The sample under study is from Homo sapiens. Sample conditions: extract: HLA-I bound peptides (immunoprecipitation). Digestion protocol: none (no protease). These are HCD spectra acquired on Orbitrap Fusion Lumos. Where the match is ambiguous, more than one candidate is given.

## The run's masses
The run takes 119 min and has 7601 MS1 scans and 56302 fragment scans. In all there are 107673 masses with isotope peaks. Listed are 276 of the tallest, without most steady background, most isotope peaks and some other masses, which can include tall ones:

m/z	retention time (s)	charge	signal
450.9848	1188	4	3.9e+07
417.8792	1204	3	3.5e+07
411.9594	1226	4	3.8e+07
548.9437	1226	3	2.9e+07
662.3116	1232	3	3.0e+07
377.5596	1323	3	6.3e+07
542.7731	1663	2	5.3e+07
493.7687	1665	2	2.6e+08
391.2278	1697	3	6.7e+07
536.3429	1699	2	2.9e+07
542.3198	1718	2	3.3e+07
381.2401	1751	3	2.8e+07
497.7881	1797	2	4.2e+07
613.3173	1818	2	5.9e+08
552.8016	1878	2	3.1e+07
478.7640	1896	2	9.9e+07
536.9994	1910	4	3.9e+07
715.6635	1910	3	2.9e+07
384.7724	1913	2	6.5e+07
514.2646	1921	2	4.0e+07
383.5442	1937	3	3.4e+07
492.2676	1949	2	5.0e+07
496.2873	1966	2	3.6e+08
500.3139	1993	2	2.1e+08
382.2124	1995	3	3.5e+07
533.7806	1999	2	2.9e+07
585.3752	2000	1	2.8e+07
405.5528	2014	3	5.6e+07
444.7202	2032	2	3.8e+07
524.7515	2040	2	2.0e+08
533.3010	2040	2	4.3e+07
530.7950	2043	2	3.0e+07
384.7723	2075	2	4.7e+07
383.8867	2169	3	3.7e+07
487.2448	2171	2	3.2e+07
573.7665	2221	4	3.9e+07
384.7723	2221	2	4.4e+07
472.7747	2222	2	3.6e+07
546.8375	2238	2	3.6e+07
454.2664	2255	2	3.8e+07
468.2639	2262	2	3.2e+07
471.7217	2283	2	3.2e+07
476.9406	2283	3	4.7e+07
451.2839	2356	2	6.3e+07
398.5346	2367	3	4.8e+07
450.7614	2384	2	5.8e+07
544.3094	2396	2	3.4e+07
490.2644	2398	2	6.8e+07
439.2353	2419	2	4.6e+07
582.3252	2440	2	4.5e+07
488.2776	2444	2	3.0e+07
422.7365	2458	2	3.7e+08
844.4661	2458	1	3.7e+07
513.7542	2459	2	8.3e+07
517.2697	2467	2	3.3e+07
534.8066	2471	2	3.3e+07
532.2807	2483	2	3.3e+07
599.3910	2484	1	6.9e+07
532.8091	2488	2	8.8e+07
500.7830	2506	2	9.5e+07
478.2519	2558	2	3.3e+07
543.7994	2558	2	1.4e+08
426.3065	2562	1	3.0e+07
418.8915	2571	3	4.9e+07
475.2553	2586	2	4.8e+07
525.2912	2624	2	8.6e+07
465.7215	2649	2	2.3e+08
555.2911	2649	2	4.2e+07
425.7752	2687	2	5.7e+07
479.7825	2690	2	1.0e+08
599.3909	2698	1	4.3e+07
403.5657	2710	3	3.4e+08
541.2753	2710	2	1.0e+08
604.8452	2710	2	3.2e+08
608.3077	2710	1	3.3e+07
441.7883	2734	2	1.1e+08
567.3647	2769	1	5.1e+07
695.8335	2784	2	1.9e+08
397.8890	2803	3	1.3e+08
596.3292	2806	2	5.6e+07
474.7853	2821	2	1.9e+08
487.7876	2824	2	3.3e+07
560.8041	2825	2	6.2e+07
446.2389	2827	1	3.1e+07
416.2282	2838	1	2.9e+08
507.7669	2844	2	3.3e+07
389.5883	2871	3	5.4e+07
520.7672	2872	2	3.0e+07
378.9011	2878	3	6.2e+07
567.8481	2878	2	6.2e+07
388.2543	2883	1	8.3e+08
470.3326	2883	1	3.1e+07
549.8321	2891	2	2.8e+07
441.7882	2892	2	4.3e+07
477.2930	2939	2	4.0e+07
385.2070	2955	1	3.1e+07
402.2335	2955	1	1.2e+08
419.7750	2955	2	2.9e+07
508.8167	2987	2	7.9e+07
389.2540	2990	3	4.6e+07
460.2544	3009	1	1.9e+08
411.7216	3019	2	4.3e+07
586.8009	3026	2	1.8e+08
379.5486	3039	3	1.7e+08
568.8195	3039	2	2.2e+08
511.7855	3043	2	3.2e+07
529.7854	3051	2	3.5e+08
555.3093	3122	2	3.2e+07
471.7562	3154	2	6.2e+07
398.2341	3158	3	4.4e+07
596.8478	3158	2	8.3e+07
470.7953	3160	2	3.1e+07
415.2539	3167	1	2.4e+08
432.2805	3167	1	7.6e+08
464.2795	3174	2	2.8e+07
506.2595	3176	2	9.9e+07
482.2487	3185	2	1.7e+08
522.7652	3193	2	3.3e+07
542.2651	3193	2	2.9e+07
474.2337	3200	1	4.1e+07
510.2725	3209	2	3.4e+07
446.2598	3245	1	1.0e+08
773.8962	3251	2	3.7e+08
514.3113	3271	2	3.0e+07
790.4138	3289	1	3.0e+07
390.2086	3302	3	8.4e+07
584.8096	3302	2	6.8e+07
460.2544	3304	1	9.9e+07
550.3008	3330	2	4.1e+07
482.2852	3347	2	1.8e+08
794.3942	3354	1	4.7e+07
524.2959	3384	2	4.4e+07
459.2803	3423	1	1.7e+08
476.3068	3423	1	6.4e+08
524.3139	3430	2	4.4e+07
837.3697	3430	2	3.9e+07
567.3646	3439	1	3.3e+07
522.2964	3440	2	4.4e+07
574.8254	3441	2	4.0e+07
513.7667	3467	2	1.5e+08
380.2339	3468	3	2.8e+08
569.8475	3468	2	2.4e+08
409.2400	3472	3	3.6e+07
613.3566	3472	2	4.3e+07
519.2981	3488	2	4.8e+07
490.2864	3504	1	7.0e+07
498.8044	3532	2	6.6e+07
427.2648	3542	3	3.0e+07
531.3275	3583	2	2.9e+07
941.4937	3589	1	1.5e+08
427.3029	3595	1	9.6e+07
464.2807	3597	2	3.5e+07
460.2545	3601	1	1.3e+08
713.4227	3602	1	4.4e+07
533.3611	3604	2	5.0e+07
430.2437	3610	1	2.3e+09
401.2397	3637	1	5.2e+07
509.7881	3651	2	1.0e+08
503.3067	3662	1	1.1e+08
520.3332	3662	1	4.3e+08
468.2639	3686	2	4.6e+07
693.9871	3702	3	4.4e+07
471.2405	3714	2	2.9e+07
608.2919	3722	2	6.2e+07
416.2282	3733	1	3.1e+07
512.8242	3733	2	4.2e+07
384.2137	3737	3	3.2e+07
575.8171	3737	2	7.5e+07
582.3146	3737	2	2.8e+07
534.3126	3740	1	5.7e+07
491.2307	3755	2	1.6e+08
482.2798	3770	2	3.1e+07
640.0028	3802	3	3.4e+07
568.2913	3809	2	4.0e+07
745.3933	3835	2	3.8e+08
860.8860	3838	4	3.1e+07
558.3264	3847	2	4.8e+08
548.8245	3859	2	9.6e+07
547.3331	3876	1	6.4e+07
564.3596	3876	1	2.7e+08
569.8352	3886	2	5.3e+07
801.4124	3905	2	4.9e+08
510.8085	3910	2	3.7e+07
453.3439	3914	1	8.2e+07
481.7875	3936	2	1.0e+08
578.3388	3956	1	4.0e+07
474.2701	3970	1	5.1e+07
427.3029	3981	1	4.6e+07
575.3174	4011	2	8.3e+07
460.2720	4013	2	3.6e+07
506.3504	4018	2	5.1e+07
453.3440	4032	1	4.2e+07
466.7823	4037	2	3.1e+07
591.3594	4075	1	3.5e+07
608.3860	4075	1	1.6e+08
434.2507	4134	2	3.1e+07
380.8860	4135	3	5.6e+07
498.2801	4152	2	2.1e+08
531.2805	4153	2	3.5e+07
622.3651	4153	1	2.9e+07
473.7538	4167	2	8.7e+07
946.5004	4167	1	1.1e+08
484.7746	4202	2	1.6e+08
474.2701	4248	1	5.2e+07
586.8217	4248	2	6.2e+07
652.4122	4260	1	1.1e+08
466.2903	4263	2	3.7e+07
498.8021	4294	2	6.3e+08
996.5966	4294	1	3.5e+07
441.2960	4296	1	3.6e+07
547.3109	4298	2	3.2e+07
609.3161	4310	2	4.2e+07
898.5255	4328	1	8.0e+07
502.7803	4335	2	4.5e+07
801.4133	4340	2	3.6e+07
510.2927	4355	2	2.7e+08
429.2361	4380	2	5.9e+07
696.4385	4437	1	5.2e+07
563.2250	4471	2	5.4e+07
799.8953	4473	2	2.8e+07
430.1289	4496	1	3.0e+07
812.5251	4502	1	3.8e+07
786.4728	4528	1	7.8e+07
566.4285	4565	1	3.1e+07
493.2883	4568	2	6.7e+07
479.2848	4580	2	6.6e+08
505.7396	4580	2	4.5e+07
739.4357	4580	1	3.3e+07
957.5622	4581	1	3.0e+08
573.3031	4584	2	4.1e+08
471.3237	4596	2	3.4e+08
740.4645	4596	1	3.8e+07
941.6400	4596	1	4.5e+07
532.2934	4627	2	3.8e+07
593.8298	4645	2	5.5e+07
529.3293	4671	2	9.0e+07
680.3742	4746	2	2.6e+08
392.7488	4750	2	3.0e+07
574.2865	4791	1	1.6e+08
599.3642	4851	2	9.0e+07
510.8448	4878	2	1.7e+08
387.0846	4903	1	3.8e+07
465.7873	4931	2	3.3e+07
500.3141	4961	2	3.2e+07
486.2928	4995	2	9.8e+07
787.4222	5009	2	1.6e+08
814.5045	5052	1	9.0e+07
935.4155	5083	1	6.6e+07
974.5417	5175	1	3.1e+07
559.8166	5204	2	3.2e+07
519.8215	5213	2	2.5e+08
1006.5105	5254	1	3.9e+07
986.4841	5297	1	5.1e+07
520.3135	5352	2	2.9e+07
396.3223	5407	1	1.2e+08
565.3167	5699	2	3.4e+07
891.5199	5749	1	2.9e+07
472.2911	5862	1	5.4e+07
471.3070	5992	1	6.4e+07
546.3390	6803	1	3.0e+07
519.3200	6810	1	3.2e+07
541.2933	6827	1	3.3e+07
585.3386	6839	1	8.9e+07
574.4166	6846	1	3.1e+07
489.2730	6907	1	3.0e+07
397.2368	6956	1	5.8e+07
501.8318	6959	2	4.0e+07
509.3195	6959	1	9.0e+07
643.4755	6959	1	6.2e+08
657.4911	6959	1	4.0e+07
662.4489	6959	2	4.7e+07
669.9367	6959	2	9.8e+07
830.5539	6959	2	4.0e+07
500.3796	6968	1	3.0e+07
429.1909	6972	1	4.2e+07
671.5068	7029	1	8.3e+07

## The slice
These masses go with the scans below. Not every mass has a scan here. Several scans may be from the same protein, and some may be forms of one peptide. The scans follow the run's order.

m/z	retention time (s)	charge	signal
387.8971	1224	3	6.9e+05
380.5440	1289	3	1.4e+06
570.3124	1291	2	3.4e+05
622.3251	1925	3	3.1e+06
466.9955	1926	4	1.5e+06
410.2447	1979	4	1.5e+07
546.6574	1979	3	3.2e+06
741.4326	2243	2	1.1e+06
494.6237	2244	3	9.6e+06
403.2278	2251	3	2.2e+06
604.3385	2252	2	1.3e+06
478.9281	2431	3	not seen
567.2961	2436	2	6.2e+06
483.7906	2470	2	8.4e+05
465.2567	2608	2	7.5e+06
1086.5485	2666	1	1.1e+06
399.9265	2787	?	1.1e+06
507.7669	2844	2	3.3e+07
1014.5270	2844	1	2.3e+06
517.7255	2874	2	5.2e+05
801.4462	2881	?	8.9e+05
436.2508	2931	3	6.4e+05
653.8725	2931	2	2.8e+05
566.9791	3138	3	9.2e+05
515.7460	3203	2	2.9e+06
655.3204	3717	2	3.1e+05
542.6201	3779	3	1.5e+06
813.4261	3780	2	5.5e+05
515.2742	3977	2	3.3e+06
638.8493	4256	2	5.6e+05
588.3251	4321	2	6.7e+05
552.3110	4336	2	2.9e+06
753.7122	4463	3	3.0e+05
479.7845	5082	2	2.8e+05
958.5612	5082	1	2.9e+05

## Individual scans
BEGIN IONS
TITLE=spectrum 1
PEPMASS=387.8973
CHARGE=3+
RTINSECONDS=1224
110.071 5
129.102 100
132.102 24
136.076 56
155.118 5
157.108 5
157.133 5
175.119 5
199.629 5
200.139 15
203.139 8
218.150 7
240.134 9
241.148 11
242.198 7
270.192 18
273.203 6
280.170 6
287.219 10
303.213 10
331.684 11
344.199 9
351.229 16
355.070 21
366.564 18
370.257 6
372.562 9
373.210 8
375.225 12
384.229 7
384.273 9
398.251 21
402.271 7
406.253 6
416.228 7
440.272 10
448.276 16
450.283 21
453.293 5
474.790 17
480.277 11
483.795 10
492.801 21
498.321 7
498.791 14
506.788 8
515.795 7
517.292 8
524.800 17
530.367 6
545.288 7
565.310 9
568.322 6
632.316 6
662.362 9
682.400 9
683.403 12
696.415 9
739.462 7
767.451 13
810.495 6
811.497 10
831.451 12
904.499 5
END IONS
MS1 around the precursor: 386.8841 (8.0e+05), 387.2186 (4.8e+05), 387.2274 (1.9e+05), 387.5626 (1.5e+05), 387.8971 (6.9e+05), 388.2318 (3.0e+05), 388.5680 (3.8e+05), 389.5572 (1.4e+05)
Best hit: RLQM(+15.99)SKAKAI
Confidence: near certain, 99%
Lower-ranked matches: none
Labelled peaks: y1 132.102, y2 203.139, y4 402.271, y5 530.367, b2 270.192, b3 398.251, b3++ 199.629, b4 545.288, b5 632.316, b7 831.451, b7++ 416.228, b8++ 480.277, b9++ 515.795, b5-CH4SO 568.322, b6-CH4SO 696.415, b7-CH4SO 767.451, b9-H2O++ 506.788, a2 242.198, a3 370.257, a4 517.292, prec-CH4SO+++ 366.564
Probably co-isolated: RVKNPDKRF/3 at m/z 387.23, with b3 384.273, y3 450.283, y4 565.310, y5 662.362, y7 904.499

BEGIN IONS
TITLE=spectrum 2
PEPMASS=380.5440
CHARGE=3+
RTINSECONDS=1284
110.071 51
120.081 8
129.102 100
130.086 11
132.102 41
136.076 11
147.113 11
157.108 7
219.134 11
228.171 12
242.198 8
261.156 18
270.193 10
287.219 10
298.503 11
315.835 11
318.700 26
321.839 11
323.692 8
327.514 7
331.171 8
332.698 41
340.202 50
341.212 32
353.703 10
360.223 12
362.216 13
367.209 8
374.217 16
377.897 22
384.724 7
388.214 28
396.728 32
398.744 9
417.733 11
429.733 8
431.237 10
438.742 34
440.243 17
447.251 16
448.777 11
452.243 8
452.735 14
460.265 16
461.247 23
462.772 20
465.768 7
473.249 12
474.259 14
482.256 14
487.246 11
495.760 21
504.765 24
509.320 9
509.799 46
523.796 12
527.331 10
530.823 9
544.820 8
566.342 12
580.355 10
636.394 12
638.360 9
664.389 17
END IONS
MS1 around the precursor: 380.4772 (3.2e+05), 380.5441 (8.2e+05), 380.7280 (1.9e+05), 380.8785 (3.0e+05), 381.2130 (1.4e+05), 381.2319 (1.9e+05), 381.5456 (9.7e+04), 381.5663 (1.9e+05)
Best hit: RIKEHQESL
Confidence: near certain, 99%
Lower-ranked matches: none
Labelled peaks: y1 132.102, y2 219.134, b2 270.193, b4 527.331, b5 664.389, b5++ 332.698, b6++ 396.728, b7++ 461.247, b8++ 504.765, b4-H2O 509.320, b5-H2O++ 323.692, b6-NH3++ 388.214, b7-H2O++ 452.243, b7-NH3++ 452.735, b8-H2O++ 495.760, a2 242.198, a5 636.394, Imm-H 110.071

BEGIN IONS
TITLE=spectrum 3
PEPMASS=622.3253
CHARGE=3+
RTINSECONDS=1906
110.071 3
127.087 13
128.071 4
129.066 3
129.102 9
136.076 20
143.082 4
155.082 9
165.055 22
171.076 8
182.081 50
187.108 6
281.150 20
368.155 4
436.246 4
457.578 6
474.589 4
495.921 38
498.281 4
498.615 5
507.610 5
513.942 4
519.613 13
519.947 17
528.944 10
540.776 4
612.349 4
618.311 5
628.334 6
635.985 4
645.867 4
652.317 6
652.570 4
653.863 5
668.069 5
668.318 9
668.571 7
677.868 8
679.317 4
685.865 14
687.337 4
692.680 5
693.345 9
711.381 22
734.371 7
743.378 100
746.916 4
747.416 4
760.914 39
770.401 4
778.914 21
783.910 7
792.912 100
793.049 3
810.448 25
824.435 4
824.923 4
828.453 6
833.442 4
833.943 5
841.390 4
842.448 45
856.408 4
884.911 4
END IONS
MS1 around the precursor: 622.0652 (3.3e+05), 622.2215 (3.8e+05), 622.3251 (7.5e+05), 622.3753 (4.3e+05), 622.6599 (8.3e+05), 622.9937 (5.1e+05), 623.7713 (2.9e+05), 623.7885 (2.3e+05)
Best hit: TEHAKRKTVTAM(+15.99)DVVY
Confidence: very likely, 90%
Lower-ranked matches: none
Labelled peaks: y1 182.081, y2 281.150, b3 368.155, b11++ 612.349, b12++ 685.865, b13++ 743.378, b14++ 792.912, b15++ 842.448, b13-H2O++ 734.371, b14-H2O++ 783.910, b15-H2O++ 833.442, Imm-H 110.071, Imm-Y 136.076, b15-H2O++ iso1 833.943

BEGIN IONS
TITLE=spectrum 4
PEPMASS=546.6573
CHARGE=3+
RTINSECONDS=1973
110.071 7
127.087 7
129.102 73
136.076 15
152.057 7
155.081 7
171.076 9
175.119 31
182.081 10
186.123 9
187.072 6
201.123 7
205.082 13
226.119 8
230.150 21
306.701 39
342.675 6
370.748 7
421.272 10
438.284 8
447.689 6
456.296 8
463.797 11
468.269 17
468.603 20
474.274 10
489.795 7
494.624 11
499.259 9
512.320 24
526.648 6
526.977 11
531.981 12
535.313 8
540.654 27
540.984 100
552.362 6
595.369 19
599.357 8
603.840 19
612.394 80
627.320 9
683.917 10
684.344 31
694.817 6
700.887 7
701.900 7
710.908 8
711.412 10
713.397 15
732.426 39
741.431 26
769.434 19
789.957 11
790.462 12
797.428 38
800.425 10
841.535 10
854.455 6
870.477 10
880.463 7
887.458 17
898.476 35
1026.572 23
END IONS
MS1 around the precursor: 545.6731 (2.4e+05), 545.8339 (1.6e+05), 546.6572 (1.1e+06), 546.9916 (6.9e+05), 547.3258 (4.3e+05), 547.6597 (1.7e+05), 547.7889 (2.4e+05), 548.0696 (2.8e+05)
Best hit: RDNIQGITKPAIRR
Confidence: near certain, 99%
Lower-ranked matches: none
Labelled peaks: y1 175.119, y5 612.394, y5++ 306.701, y6++ 370.748, y7 841.535, y7++ 421.272, y12++ 683.917, y13++ 741.431, y13+++ 494.624, b4 499.259, b5 627.320, b6 684.344, b6++ 342.675, b7 797.428, b8 898.476, b9 1026.572, b13++ 732.426, y5-NH3 595.369, b8-H2O 880.463, a7 769.434, a8 870.477, prec-H2O+++ 540.654, prec-NH3+++ 540.984, internal-TK 230.150, internal-PAIR 438.284

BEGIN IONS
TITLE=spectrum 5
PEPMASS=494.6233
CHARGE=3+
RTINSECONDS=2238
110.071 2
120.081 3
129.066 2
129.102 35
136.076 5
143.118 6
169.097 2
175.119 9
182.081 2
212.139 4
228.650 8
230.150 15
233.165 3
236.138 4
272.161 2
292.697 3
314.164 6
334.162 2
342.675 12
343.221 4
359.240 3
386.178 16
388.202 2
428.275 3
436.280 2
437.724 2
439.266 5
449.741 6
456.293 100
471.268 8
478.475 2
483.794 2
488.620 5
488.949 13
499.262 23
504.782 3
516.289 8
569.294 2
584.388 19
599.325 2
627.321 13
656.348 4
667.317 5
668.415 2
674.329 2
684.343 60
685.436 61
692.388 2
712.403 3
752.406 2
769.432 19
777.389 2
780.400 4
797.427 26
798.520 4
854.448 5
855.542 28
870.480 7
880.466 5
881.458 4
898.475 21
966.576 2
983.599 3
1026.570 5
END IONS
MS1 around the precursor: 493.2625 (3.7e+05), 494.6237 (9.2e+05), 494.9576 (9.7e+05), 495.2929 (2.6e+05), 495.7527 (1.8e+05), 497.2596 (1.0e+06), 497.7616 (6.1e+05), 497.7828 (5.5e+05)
Relative to scan 4, this peptide measures about 156.10 Da lighter. Recurring here: scan 4's b4, b5, b6, b6++, b7, b8, b9 and y1. Moved by the same mass, divided by the ion's charge: that scan's y5 to 456.293 (y4 here), y5++ to 228.650 (y4++ here), y6++ to 292.697 (y5++ here), y7 to 685.436 (y6 here), y7++ to 343.221 (y6++ here).
Best hit: RDNIQGITKPAIR
Confidence: near certain, 99%
Lower-ranked matches: none
Labelled peaks: y1 175.119, y3 359.240, y4 456.293, y4++ 228.650, y5 584.388, y5++ 292.697, y6 685.436, y6++ 343.221, y7 798.520, y8 855.542, y8++ 428.275, y9 983.599, b3 386.178, b4 499.262, b5 627.321, b5++ 314.164, b6 684.343, b6++ 342.675, b7 797.427, b8 898.475, b8++ 449.741, b9 1026.570, y4-NH3 439.266, y6-NH3 668.415, y9-NH3 966.576, y9-NH3++ 483.794, b6-NH3 667.317, b6-NH3++ 334.162, b7-NH3 780.400, b8-H2O 880.466, b9-H2O++ 504.782, a4 471.268, a5 599.325, a6 656.348, a7 769.432, a8 870.480, prec-H2O+++ 488.620, prec-NH3+++ 488.949, internal-PA 169.097, internal-TK-H2O 212.139, internal-TK 230.150, internal-GIT 272.161

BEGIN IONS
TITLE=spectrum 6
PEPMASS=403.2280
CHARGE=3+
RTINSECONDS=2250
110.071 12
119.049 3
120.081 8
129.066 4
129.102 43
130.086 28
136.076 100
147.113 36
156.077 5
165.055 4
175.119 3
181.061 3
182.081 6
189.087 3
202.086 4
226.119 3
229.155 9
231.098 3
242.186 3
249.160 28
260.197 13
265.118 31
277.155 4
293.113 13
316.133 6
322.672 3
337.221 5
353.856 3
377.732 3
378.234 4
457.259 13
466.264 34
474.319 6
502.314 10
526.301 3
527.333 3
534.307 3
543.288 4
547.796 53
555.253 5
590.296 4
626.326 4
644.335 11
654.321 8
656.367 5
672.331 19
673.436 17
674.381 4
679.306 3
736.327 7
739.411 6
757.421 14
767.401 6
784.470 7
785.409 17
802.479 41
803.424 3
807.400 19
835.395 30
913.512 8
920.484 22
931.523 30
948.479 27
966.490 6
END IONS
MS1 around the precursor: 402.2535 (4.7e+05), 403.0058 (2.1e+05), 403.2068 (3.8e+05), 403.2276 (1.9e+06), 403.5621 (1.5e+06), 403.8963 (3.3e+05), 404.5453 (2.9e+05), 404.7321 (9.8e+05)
Best hit: IYEETRGVLK
Confidence: near certain, 99%
Lower-ranked matches: none
Labelled peaks: y1 147.113, y2 260.197, y6 673.436, y6++ 337.221, y7 802.479, y8 931.523, y8++ 466.264, y9++ 547.796, b2 277.155, b8 948.479, y1-H2O 129.102, y1-NH3 130.086, y2-H2O 242.186, y7-H2O 784.470, y8-H2O 913.512, y8-H2O++ 457.259, a2 249.160, a8 920.484, internal-ET 231.098, internal-YE-CO 265.118, internal-YE 293.113, Imm-Y 136.076

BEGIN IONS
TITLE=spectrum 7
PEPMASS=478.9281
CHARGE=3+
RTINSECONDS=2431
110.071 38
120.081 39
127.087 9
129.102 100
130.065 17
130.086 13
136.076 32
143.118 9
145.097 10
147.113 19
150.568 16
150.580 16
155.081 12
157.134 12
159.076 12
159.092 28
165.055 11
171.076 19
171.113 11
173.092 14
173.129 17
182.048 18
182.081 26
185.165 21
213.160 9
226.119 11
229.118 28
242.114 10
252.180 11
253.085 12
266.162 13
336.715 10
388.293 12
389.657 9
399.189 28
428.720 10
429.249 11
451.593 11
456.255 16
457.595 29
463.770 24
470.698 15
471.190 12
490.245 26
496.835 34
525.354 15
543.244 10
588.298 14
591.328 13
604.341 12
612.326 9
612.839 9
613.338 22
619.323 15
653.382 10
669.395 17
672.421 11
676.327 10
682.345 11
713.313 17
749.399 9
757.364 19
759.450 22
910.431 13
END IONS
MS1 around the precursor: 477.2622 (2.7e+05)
Best hit: RM(+15.99)VSWSFHKLK
Confidence: near certain, 99%
Lower-ranked matches: none
Labelled peaks: y1 147.113, y3 388.293, y4 525.354, y5 672.421, y5++ 336.715, y6 759.450, b4 490.245, b5 676.327, b7 910.431, b9++ 588.298, y1-H2O 129.102, y1-NH3 130.086, b5-CH4SO 612.326, prec-CH4SO+++ 457.595, Imm-H 110.071, Imm-F 120.081, Imm-W 159.092

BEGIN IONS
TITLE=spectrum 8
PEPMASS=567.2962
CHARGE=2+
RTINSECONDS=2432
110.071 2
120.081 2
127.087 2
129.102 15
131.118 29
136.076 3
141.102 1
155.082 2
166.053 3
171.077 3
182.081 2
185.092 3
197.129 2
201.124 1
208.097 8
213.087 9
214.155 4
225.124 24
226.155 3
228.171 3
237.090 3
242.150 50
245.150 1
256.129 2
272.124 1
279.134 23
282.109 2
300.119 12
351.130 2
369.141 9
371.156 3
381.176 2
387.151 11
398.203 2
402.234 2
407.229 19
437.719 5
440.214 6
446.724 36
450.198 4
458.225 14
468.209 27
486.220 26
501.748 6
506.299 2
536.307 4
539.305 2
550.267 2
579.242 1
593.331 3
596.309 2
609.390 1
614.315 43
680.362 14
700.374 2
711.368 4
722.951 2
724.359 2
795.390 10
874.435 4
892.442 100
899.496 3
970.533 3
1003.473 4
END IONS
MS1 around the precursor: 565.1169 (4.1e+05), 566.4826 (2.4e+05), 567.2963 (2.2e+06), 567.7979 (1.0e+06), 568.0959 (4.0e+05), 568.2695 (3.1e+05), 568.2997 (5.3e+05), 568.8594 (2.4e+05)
Best hit: IQPDSSVKPY
Confidence: near certain, 99%
Lower-ranked matches: none
Labelled peaks: y1 182.081, y2 279.134, y3 407.229, y4 506.299, y5 593.331, y6 680.362, y7 795.390, y7++ 398.203, y8 892.442, y8++ 446.724, b2 242.150, y8-H2O 874.435, y8-H2O++ 437.719, y9-NH3 1003.473, y9-H2O++ 501.748, b2-NH3 225.124, a2 214.155, internal-PD-CO 185.092, internal-PD 213.087, internal-KP 226.155, internal-VK 228.171, internal-PDS-H2O 282.109, internal-PDS 300.119, internal-PDSS 387.151, internal-SSVK 402.234, internal-PDSSV 486.220, internal-PDSSVK 614.315, Imm-Y 136.076

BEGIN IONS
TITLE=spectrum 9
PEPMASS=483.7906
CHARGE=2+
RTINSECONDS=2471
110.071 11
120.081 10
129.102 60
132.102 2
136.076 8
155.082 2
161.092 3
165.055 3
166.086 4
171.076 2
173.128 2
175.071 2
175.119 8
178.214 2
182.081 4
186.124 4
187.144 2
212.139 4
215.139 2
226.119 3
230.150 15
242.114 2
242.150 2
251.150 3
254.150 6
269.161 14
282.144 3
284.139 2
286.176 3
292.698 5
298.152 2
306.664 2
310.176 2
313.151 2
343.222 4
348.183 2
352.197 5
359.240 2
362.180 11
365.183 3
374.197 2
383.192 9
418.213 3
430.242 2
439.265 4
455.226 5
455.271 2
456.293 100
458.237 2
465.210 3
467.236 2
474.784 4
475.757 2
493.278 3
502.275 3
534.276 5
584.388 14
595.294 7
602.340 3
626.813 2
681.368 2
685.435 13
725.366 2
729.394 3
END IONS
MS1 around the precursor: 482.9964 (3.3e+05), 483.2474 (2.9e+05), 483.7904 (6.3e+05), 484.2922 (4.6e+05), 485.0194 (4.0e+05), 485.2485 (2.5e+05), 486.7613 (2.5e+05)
Compared with scan 5, this peptide measures about 515.28 Da lighter. Shared peaks include scan 5's y1, y3, y4, y5, y5++, y6 and y6++. Moved by the same mass: scan 5's b7 to 282.144 (b3 here), b8 to 383.192 (b4 here).
Best hit: (-17.03)-QGITKPAIR
Confidence: near certain, 99%
Lower-ranked matches: none
Labelled peaks: y1 175.119, y3 359.240, y4 456.293, y5 584.388, y5++ 292.698, y6 685.435, y6++ 343.222, b3 282.144, b4 383.192, y4-NH3 439.265, b4-H2O 365.183, b5-H2O 493.278, a3 254.150, prec-H2O++ 474.784, internal-IT-CO 187.144, internal-TK-H2O 212.139, internal-IT 215.139, internal-TK 230.150

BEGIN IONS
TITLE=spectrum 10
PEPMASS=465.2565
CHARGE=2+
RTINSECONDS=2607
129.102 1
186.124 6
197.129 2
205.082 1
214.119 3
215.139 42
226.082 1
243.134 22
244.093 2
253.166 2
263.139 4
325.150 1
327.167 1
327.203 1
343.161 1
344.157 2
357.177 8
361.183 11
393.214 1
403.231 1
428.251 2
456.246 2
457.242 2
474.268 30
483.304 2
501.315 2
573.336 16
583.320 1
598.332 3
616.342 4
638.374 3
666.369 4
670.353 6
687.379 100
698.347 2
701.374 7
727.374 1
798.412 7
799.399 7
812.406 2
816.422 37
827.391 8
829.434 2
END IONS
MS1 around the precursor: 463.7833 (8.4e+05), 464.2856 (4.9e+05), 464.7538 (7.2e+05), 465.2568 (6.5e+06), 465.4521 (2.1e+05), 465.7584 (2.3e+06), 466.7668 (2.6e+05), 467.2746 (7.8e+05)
Best hit: LENVIRDA
Confidence: very likely, 95%
Lower-ranked matches: none
Labelled peaks: y2 205.082, y3 361.183, y4 474.268, y5 573.336, y6 687.379, y7 816.422, b2 243.134, b3 357.177, b4 456.246, y3-NH3 344.157, y4-NH3 457.242, y6-NH3 670.353, y7-H2O 798.412, y7-NH3 799.399, a2 215.139, a4 428.251, internal-NV-CO 186.124, internal-NV 214.119, internal-EN-H2O 226.082, internal-EN 244.093, internal-ENV-H2O 325.150, internal-NVI 327.203, internal-ENV 343.161, internal-NVIR 483.304

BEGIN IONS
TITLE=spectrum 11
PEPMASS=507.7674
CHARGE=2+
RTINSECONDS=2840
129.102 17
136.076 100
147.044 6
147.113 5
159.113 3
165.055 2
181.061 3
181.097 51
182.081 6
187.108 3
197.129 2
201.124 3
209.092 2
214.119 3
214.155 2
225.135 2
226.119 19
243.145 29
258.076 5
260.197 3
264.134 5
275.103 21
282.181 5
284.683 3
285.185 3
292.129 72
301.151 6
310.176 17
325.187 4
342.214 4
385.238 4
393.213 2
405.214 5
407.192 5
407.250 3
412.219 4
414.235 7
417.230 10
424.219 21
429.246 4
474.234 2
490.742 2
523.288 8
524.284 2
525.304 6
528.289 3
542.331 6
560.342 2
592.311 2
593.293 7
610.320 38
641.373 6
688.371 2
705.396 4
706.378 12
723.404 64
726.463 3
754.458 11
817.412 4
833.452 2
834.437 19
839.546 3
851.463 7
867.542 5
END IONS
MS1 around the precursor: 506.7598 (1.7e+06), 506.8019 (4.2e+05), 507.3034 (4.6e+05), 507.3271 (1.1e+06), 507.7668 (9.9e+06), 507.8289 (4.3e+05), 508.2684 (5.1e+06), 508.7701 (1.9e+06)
Best hit: YQISVNKY
Confidence: near certain, 99%
Lower-ranked matches: none
Labelled peaks: y1 182.081, y2 310.176, y3 424.219, y4 523.288, y5 610.320, y6 723.404, y7 851.463, b2 292.129, b3 405.214, b7 833.452, b7++ 417.230, y3-NH3 407.192, y5-H2O 592.311, y5-NH3 593.293, y6-H2O 705.396, y6-NH3 706.378, y7-NH3 834.437, b2-NH3 275.103, b4-H2O 474.234, a2 264.134, internal-SV-CO 159.113, internal-SV 187.108, internal-IS 201.124, internal-VN 214.119, internal-NK 243.145, internal-SVN 301.151, internal-VNK 342.214, internal-ISVN 414.235, internal-SVNK 429.246, Imm-Y 136.076

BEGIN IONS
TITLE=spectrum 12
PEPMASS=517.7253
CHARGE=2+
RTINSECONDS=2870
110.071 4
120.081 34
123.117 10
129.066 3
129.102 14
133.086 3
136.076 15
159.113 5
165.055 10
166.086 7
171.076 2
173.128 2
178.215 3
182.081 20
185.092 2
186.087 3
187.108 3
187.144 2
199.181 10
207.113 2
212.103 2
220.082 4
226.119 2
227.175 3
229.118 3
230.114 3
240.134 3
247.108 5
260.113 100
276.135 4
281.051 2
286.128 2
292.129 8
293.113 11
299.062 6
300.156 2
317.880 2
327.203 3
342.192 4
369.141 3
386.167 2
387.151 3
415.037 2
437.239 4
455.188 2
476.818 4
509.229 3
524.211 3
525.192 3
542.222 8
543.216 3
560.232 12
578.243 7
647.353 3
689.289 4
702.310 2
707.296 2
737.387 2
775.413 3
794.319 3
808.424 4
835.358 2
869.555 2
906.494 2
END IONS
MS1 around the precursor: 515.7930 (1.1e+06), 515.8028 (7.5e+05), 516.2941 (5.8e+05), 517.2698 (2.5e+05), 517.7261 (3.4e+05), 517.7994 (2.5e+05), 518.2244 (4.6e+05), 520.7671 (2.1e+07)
Best hit: QTSSSSFQY
Confidence: very likely, 90%
Lower-ranked matches: none
Labelled peaks: y1 182.081, b2 230.114, b6 578.243, y2-H2O 292.129, y2-NH3 293.113, b2-H2O 212.103, b4-H2O 386.167, b4-NH3 387.151, b6-H2O 560.232, b7-H2O 707.296, b8-H2O 835.358, Imm-F 120.081, Imm-Y 136.076

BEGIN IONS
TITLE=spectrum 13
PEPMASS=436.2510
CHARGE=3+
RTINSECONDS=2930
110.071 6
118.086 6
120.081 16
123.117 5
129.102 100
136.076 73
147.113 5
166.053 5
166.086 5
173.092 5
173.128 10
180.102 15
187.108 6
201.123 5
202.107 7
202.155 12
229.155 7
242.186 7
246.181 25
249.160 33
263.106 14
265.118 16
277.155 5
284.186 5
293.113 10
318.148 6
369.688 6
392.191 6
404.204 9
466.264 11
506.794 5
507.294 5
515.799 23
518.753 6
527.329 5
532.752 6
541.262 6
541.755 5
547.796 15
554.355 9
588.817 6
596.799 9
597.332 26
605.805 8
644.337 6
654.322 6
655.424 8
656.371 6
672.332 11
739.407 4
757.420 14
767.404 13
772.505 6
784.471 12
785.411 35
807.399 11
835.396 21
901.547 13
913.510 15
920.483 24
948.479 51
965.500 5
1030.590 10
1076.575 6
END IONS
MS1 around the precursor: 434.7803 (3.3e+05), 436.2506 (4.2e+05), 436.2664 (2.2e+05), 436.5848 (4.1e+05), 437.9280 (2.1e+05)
Compared with scan 6, the neutral mass is about 99.07 Da heavier. Shared peaks include that scan's b2 and b8. Moved by the same mass, divided by the ion's charge: scan 6's y1 to 246.181 (y2 here), y6 to 772.505 (y7 here), y7 to 901.547 (y8 here), y8 to 1030.590 (y9 here), y8++ to 515.799 (y9++ here).
Best hit: IYEETRGVLKV
Confidence: near certain, 99%
Lower-ranked matches: none
Labelled peaks: y1 118.086, y2 246.181, y7 772.505, y8 901.547, y9 1030.590, y9++ 515.799, y10++ 597.332, b2 277.155, b8 948.479, y2-NH3 229.155, y9-H2O++ 506.794, y10-NH3++ 588.817, a2 249.160, a8 920.483, Imm-Y 136.076, y9-H2O++ iso1 507.294

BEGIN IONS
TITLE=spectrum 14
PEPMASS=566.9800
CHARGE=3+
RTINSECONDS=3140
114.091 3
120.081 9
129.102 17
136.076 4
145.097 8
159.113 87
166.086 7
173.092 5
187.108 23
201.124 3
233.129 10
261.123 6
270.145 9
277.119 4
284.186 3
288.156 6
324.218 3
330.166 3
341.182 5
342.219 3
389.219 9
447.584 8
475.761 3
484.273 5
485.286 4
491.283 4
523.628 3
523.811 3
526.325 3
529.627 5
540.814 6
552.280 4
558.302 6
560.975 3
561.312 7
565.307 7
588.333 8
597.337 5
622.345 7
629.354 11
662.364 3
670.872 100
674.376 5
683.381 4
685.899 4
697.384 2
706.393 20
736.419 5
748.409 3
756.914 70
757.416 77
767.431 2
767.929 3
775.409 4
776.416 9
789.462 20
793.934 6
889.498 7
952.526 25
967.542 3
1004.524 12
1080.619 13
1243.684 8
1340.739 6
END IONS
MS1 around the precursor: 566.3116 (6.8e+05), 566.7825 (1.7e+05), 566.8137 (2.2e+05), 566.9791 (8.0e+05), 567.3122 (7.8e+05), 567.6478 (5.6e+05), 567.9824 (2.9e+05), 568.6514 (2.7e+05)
Best hit: SVTAPYKYPRKIEF
Confidence: near certain, 99%
Lower-ranked matches: none
Labelled peaks: y1 166.086, y6 789.462, y7 952.526, y8 1080.619, y8++ 540.814, y9 1243.684, y9++ 622.345, y10 1340.739, y10++ 670.872, y11++ 706.393, y12++ 756.914, b2 187.108, b3 288.156, b13++ 767.431, y2-H2O 277.119, y10-NH3++ 662.364, y11-H2O++ 697.384, b3-H2O 270.145, b4-H2O 341.182, a2 159.113, prec-H2O+++ 560.975, internal-TA-CO 145.097, internal-TA 173.092, internal-VT 201.124, internal-PY-CO 233.129, internal-PY 261.123, internal-PYK 389.219, internal-PYKY 552.280, Imm-F 120.081, Imm-Y 136.076, prec-H2O+++ iso1 561.312, y12++ iso1 757.416, b13++ iso1 767.929

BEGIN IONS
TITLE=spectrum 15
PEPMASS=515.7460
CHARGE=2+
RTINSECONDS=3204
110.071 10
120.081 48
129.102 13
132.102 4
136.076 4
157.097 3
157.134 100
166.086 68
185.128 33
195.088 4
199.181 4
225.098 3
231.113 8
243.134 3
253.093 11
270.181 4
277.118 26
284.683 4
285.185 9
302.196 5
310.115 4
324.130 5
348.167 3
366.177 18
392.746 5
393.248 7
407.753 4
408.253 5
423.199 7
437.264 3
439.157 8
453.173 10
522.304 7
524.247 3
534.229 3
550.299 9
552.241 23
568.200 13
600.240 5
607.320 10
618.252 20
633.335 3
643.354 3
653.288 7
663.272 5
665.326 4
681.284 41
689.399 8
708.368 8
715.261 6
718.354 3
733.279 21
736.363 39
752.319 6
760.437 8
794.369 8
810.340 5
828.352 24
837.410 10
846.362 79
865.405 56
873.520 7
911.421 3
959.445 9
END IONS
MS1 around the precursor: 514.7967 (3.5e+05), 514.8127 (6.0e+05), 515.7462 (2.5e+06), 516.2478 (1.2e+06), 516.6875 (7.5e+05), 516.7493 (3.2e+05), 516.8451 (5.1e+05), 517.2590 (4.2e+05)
Best hit: ALIDHGEEF
Confidence: near certain, 99%
Lower-ranked matches: none
Labelled peaks: y1 166.086, y5 618.252, y6 733.279, y7 846.362, y8 959.445, b2 185.128, b5 550.299, b6 607.320, b7 736.363, b8 865.405, y2-H2O 277.118, y5-H2O 600.240, y6-H2O 715.261, y7-H2O 828.352, b7-H2O 718.354, a2 157.134, a5 522.304, a7 708.368, a8 837.410, internal-HG 195.088, internal-DH-CO 225.098, internal-DH 253.093, internal-DHG 310.115, internal-HGE 324.130, internal-IDH 366.177, internal-IDHG 423.199, internal-DHGE 439.157, internal-HGEE 453.173, Imm-H 110.071, Imm-F 120.081

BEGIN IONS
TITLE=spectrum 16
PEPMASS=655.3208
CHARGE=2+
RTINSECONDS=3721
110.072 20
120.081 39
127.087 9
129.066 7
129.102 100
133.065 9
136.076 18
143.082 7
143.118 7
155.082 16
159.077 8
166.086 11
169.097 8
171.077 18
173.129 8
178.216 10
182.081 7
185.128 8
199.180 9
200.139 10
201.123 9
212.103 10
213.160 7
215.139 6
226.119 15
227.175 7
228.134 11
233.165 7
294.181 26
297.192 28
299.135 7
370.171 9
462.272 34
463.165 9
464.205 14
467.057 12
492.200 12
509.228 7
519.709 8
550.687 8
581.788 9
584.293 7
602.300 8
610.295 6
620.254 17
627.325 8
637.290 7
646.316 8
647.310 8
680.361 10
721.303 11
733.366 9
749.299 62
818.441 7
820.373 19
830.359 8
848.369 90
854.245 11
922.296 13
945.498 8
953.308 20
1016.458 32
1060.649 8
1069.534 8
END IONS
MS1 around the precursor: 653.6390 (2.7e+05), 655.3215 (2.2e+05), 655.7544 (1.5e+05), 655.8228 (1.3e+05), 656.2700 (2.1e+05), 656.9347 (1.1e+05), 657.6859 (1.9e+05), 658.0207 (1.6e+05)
Best hit: (-17.03)-QWGHQEVPAKF
Confidence: near certain, 99%
Lower-ranked matches: none
Labelled peaks: y1 166.086, y2 294.181, y4 462.272, y7 818.441, b4 492.200, b5 620.254, b6 749.299, b7 848.369, b9 1016.458, b7-H2O 830.359, b8-H2O++ 464.205, a6 721.303, a7 820.373, prec-H2O++ 646.316, internal-PAK 297.192, internal-WGHQ 509.228, Imm-H 110.072, Imm-F 120.081

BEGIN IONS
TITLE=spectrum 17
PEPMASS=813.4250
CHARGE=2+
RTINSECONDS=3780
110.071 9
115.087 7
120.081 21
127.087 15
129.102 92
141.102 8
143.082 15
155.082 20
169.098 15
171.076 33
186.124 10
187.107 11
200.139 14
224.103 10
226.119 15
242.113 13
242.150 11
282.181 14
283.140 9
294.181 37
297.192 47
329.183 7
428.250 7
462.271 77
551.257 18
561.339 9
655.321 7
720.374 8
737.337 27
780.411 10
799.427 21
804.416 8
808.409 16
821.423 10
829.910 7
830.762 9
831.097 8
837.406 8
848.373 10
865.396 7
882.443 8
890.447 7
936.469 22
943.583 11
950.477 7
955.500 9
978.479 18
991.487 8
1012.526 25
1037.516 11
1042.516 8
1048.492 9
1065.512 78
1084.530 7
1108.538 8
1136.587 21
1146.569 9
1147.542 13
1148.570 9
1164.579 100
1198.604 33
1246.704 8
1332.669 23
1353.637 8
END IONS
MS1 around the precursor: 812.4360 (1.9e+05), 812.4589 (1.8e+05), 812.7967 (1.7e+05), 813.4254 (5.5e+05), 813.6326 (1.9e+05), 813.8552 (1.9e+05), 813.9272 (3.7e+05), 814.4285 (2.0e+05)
Against scan 16, this peptide measures about 316.21 Da heavier. Shared peaks include scan 16's y2 and y4. Moved by the same mass: that scan's b4 to 808.409 (b7 here), b5 to 936.469 (b8 here), b6 to 1065.512 (b9 here), b7 to 1164.579 (b10 here), b9 to 1332.669 (b12 here).
Best hit: VSLQWGHQEVPAKF
Confidence: near certain, 99%
Lower-ranked matches: none
Labelled peaks: y2 294.181, y4 462.271, y5 561.339, y8 955.500, y9 1012.526, y10 1198.604, y12++ 720.374, b2 187.107, b4 428.250, b7 808.409, b8 936.469, b9 1065.512, b10 1164.579, b12 1332.669, y11-NH3++ 655.321, b2-H2O 169.098, b3-H2O 282.181, b9-NH3 1048.492, b10-H2O 1146.569, a7 780.411, a9 1037.516, a10 1136.587, prec-H2O++ 804.416, internal-AK 200.139, internal-LQ 242.150, internal-PAK 297.192, internal-SLQ 329.183, Imm-H 110.071, Imm-F 120.081

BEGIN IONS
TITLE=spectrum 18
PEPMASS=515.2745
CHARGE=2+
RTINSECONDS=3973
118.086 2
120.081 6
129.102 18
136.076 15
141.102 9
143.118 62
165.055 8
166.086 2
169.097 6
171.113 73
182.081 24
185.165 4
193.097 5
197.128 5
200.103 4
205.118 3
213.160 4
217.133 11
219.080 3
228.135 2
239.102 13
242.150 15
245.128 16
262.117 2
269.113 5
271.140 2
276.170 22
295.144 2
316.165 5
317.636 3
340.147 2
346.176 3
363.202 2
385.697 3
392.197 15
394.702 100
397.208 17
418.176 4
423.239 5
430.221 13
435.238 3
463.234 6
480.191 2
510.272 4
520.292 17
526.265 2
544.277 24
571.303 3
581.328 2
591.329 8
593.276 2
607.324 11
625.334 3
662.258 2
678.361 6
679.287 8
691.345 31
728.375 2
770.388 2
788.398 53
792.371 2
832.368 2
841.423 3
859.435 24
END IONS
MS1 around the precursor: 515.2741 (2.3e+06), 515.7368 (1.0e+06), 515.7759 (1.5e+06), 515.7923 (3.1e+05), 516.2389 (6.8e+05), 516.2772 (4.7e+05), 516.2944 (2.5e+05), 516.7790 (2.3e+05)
Best hit: AVAPFFKSY
Confidence: near certain, 99%
Lower-ranked matches: none
Labelled peaks: y1 182.081, y2 269.113, y3 397.208, y4 544.277, y5 691.345, y5++ 346.176, y6 788.398, y6++ 394.702, y7 859.435, y7++ 430.221, b2 171.113, b3 242.150, y4-H2O 526.265, y6-H2O 770.388, y6-H2O++ 385.697, y7-H2O 841.423, a2 143.118, internal-AP-CO 141.102, internal-AP 169.097, internal-PF-CO 217.133, internal-PF 245.128, internal-FK 276.170, internal-FF 295.144, internal-APF 316.165, internal-FKS 363.202, internal-PFF 392.197, internal-FFK 423.239, internal-APFF 463.234, internal-FFKS 510.272, internal-PFFK 520.292, internal-PFFKS 607.324, Imm-F 120.081, Imm-Y 136.076

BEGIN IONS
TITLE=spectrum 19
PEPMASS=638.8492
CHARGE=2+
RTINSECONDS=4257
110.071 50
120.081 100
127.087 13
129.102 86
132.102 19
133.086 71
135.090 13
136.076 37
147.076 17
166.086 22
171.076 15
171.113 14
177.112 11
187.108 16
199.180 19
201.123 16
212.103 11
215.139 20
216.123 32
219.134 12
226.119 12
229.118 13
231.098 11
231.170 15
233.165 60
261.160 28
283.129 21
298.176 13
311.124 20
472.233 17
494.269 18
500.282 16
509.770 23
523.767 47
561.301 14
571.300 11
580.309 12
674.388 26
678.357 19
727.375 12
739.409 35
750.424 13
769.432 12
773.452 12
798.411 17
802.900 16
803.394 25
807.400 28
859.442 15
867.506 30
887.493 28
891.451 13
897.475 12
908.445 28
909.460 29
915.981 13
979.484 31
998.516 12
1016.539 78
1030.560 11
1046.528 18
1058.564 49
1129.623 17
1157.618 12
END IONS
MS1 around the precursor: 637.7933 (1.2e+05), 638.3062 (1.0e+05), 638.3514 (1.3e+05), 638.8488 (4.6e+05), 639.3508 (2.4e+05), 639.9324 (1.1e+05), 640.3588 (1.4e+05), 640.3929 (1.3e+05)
Best hit: FLENVIRDAVT
Confidence: near certain, 99%
Lower-ranked matches: none
Labelled peaks: y2 219.134, y5 561.301, y6 674.388, y7 773.452, y8 887.493, y9 1016.539, y10 1129.623, b2 261.160, b8++ 494.269, b9 1058.564, y2-H2O 201.123, a2 233.165, Imm-F 120.081

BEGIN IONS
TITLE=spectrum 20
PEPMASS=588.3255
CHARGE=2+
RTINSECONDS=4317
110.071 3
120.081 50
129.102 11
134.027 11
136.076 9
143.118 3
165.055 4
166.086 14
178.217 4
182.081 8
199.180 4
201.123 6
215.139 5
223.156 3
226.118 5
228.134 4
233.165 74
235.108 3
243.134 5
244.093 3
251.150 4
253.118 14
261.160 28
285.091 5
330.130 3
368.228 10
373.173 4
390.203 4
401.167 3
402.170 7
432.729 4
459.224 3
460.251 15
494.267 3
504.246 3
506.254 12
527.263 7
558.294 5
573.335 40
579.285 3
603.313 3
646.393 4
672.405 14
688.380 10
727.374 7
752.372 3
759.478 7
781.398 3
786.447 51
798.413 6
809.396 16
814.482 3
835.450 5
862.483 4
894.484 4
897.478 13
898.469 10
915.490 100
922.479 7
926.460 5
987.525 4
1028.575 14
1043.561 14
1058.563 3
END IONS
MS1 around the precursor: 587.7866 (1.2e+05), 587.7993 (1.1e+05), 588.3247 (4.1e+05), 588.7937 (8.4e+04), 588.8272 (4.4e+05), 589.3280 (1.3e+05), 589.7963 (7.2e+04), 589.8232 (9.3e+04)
Relative to scan 19, this peptide measures about 101.05 Da lighter. Shared peaks include scan 19's b2, b8++ and b9. Moved by the same mass: scan 19's y5 to 460.251 (y4 here), y6 to 573.335 (y5 here), y7 to 672.405 (y6 here), y8 to 786.447 (y7 here), y9 to 915.490 (y8 here).
Best hit: FLENVIRDAV
Confidence: near certain, 99%
Lower-ranked matches: none
Labelled peaks: y4 460.251, y5 573.335, y6 672.405, y7 786.447, y8 915.490, y9 1028.575, b2 261.160, b3 390.203, b4 504.246, b5 603.313, b8 987.525, b8++ 494.267, b9 1058.563, y8-H2O 897.478, y8-NH3 898.469, a2 233.165, internal-LE-CO 215.139, internal-LE 243.134, internal-EN 244.093, Imm-F 120.081

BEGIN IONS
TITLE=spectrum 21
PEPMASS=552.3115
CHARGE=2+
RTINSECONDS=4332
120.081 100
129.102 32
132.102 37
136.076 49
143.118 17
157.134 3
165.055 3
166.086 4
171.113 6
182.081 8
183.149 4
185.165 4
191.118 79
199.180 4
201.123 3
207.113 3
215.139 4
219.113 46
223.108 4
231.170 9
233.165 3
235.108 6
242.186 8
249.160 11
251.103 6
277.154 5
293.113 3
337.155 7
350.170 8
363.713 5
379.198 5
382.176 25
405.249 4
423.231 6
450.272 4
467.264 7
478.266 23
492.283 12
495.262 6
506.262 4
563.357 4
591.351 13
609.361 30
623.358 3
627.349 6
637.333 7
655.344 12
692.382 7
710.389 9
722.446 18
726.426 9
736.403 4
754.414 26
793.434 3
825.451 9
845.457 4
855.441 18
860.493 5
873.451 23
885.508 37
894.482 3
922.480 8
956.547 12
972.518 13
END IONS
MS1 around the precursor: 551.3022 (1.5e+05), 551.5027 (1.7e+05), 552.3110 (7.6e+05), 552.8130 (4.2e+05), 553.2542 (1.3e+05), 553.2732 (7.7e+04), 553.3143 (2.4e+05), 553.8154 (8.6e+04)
Best hit: FAYIKSYVL
Confidence: near certain, 99%
Lower-ranked matches: none
Labelled peaks: y1 132.102, y2 231.170, y5 609.361, y6 722.446, y7 885.508, y8 956.547, b2 219.113, b3 382.176, b4 495.262, b5 623.358, b6 710.389, b7 873.451, b8 972.518, y5-H2O 591.351, b6-H2O 692.382, b7-H2O 855.441, a2 191.118, a4 467.264, a7 845.457, internal-AY-CO 207.113, internal-SY-CO 223.108, internal-AY 235.108, internal-IK 242.186, internal-YI-CO 249.160, internal-SY 251.103, internal-YI 277.154, internal-SYV 350.170, internal-KSY 379.198, internal-YIK 405.249, internal-KSYV 478.266, internal-YIKS 492.283, Imm-F 120.081, Imm-Y 136.076

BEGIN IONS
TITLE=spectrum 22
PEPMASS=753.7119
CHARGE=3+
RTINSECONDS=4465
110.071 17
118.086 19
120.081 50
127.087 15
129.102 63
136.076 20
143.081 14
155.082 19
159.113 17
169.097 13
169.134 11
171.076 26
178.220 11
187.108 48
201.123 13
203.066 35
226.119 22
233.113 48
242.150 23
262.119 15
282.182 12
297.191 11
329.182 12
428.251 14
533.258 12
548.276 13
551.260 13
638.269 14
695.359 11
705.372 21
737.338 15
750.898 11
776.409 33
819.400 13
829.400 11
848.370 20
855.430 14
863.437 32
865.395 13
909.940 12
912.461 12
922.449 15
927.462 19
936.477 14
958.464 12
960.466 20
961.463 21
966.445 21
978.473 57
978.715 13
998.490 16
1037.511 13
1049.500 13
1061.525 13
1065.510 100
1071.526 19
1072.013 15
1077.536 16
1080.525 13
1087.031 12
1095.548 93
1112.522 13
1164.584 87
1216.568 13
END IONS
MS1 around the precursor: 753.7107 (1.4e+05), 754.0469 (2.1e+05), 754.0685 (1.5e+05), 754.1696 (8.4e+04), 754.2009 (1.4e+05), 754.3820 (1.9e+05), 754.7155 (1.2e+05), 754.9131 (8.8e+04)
Compared with scan 17, this peptide measures about 633.28 Da heavier. Shared peaks include that scan's b2, b4, b8, b9 and b10. Moved by the same mass: that scan's y2 to 927.462 (y8 here), y4 to 1095.548 (y10 here).
Best hit: VSLQWGHQEVPAKFNFASDV
Confidence: near certain, 99%
Lower-ranked matches: none
Labelled peaks: y1 118.086, y2 233.113, y8 927.462, y9 998.490, y10 1095.548, y10++ 548.276, y19++ 1080.525, b2 187.108, b4 428.251, b8 936.477, b9 1065.510, b9++ 533.258, b10 1164.584, b19++ 1071.526, y10-H2O 1077.536, y19-NH3++ 1072.013, b2-H2O 169.097, b3-H2O 282.182, a2 159.113, a9 1037.511, internal-SL 201.123, internal-SD 203.066, internal-LQ 242.150, internal-FN 262.119, internal-PAK 297.191, internal-SLQ 329.182, internal-PAKFNF 705.372, Imm-H 110.071, Imm-F 120.081

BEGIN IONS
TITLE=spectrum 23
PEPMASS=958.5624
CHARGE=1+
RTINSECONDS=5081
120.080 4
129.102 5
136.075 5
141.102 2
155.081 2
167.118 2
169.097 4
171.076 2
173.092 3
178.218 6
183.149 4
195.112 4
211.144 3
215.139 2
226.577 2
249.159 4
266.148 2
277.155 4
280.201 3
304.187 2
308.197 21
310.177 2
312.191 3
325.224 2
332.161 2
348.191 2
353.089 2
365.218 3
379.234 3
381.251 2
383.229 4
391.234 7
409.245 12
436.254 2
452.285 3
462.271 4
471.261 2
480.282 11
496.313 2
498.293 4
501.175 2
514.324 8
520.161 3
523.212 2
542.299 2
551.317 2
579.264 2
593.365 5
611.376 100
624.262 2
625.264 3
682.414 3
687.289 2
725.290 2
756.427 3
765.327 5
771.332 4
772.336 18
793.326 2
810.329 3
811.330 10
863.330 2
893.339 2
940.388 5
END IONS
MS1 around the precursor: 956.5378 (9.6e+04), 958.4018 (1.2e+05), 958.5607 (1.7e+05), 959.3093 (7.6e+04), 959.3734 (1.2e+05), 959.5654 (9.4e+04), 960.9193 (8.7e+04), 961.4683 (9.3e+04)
Best hit: YLAPPITAL
Confidence: near certain, 99%
Lower-ranked matches: none
Labelled peaks: y3 304.187, y5 514.324, y6 611.376, y7 682.414, b2 277.155, b3 348.191, b5 542.299, b7 756.427, y5-H2O 496.313, y6-H2O 593.365, a2 249.159, internal-AP-CO 141.102, internal-TA-H2O 155.081, internal-PP-CO 167.118, internal-AP 169.097, internal-TA 173.092, internal-PI-CO 183.149, internal-PP 195.112, internal-PI 211.144, internal-IT 215.139, internal-APP 266.148, internal-PPI 308.197, internal-PIT 312.191, internal-LAPP 379.234, internal-PITA 383.229, internal-PPIT 409.245, internal-PPITA 480.282, Imm-Y 136.075

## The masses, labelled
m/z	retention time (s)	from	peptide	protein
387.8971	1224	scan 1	RLQM(+15.99)SKAKAI	ACSM2B (or a close relative)
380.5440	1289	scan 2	RIKEHQESL	CYP2C18
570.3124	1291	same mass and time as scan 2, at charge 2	RIKEHQESL	CYP2C18
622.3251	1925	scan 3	TEHAKRKTVTAM(+15.99)DVVY	H4C1
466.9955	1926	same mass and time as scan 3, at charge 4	TEHAKRKTVTAM(+15.99)DVVY	H4C1
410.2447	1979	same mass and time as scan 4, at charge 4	RDNIQGITKPAIRR	H4C1
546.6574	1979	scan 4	RDNIQGITKPAIRR	H4C1
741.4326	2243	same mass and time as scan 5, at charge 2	RDNIQGITKPAIR	H4C1
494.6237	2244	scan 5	RDNIQGITKPAIR	H4C1
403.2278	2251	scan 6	IYEETRGVLK	H4C1
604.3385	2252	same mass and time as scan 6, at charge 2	IYEETRGVLK	H4C1
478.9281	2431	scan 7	RM(+15.99)VSWSFHKLK	FGB
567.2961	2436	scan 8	IQPDSSVKPY	FGB
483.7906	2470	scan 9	(-17.03)-QGITKPAIR	H4C1
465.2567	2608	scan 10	LENVIRDA	H4C1
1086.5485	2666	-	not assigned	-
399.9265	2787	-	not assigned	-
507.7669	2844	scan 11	YQISVNKY	FGB
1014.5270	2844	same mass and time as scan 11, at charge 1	YQISVNKY	FGB
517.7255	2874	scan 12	QTSSSSFQY	FGB
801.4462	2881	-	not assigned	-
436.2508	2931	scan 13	IYEETRGVLKV	H4C1
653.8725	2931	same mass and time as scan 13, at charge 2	IYEETRGVLKV	H4C1
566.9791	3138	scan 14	SVTAPYKYPRKIEF	ACSM2B (or a close relative)
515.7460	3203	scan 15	ALIDHGEEF	CYP2C18
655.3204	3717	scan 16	(-17.03)-QWGHQEVPAKF	ACSM2B (or a close relative)
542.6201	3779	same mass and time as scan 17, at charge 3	VSLQWGHQEVPAKF	ACSM2B (or a close relative)
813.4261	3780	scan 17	VSLQWGHQEVPAKF	ACSM2B (or a close relative)
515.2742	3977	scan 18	AVAPFFKSY	DYNC1H1
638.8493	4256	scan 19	FLENVIRDAVT	H4C1
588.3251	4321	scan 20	FLENVIRDAV	H4C1
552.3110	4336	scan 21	FAYIKSYVL	CYP2C18
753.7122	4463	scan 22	VSLQWGHQEVPAKFNFASDV	ACSM2B (or a close relative)
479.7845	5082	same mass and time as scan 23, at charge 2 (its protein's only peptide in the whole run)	YLAPPITAL	SLC5A9 (rests on one peptide)
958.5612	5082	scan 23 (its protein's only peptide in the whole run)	YLAPPITAL	SLC5A9 (rests on one peptide)

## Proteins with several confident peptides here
- Scans 1, 14, 16, 17 and 22: 5 peptides of Acyl-coenzyme A synthetase ACSM2B, mitochondrial (ACSM2B, Q68CK6). These scans cover residues 31-50, 148-157 and 533-546 of its 577 residues. Each could also come from a close relative.
- Scans 2, 15 and 21: 3 peptides of Cytochrome P450 2C18 (CYP2C18, P33260). These scans cover residues 86-94, 237-245 and 247-255 of its 490 residues.
- Scans 3, 4, 5, 6, 9, 10, 13, 19 and 20: 9 peptides of Histone H4 (H4C1, P62805). These scans cover residues 24-37, 51-72 and 74-89 of its 103 residues.
- Scans 7, 8, 11 and 12: 4 peptides of Fibrinogen beta chain (FGB, P02675). These scans cover residues 3-13, 139-147, 257-266 and 368-375 of its 491 residues.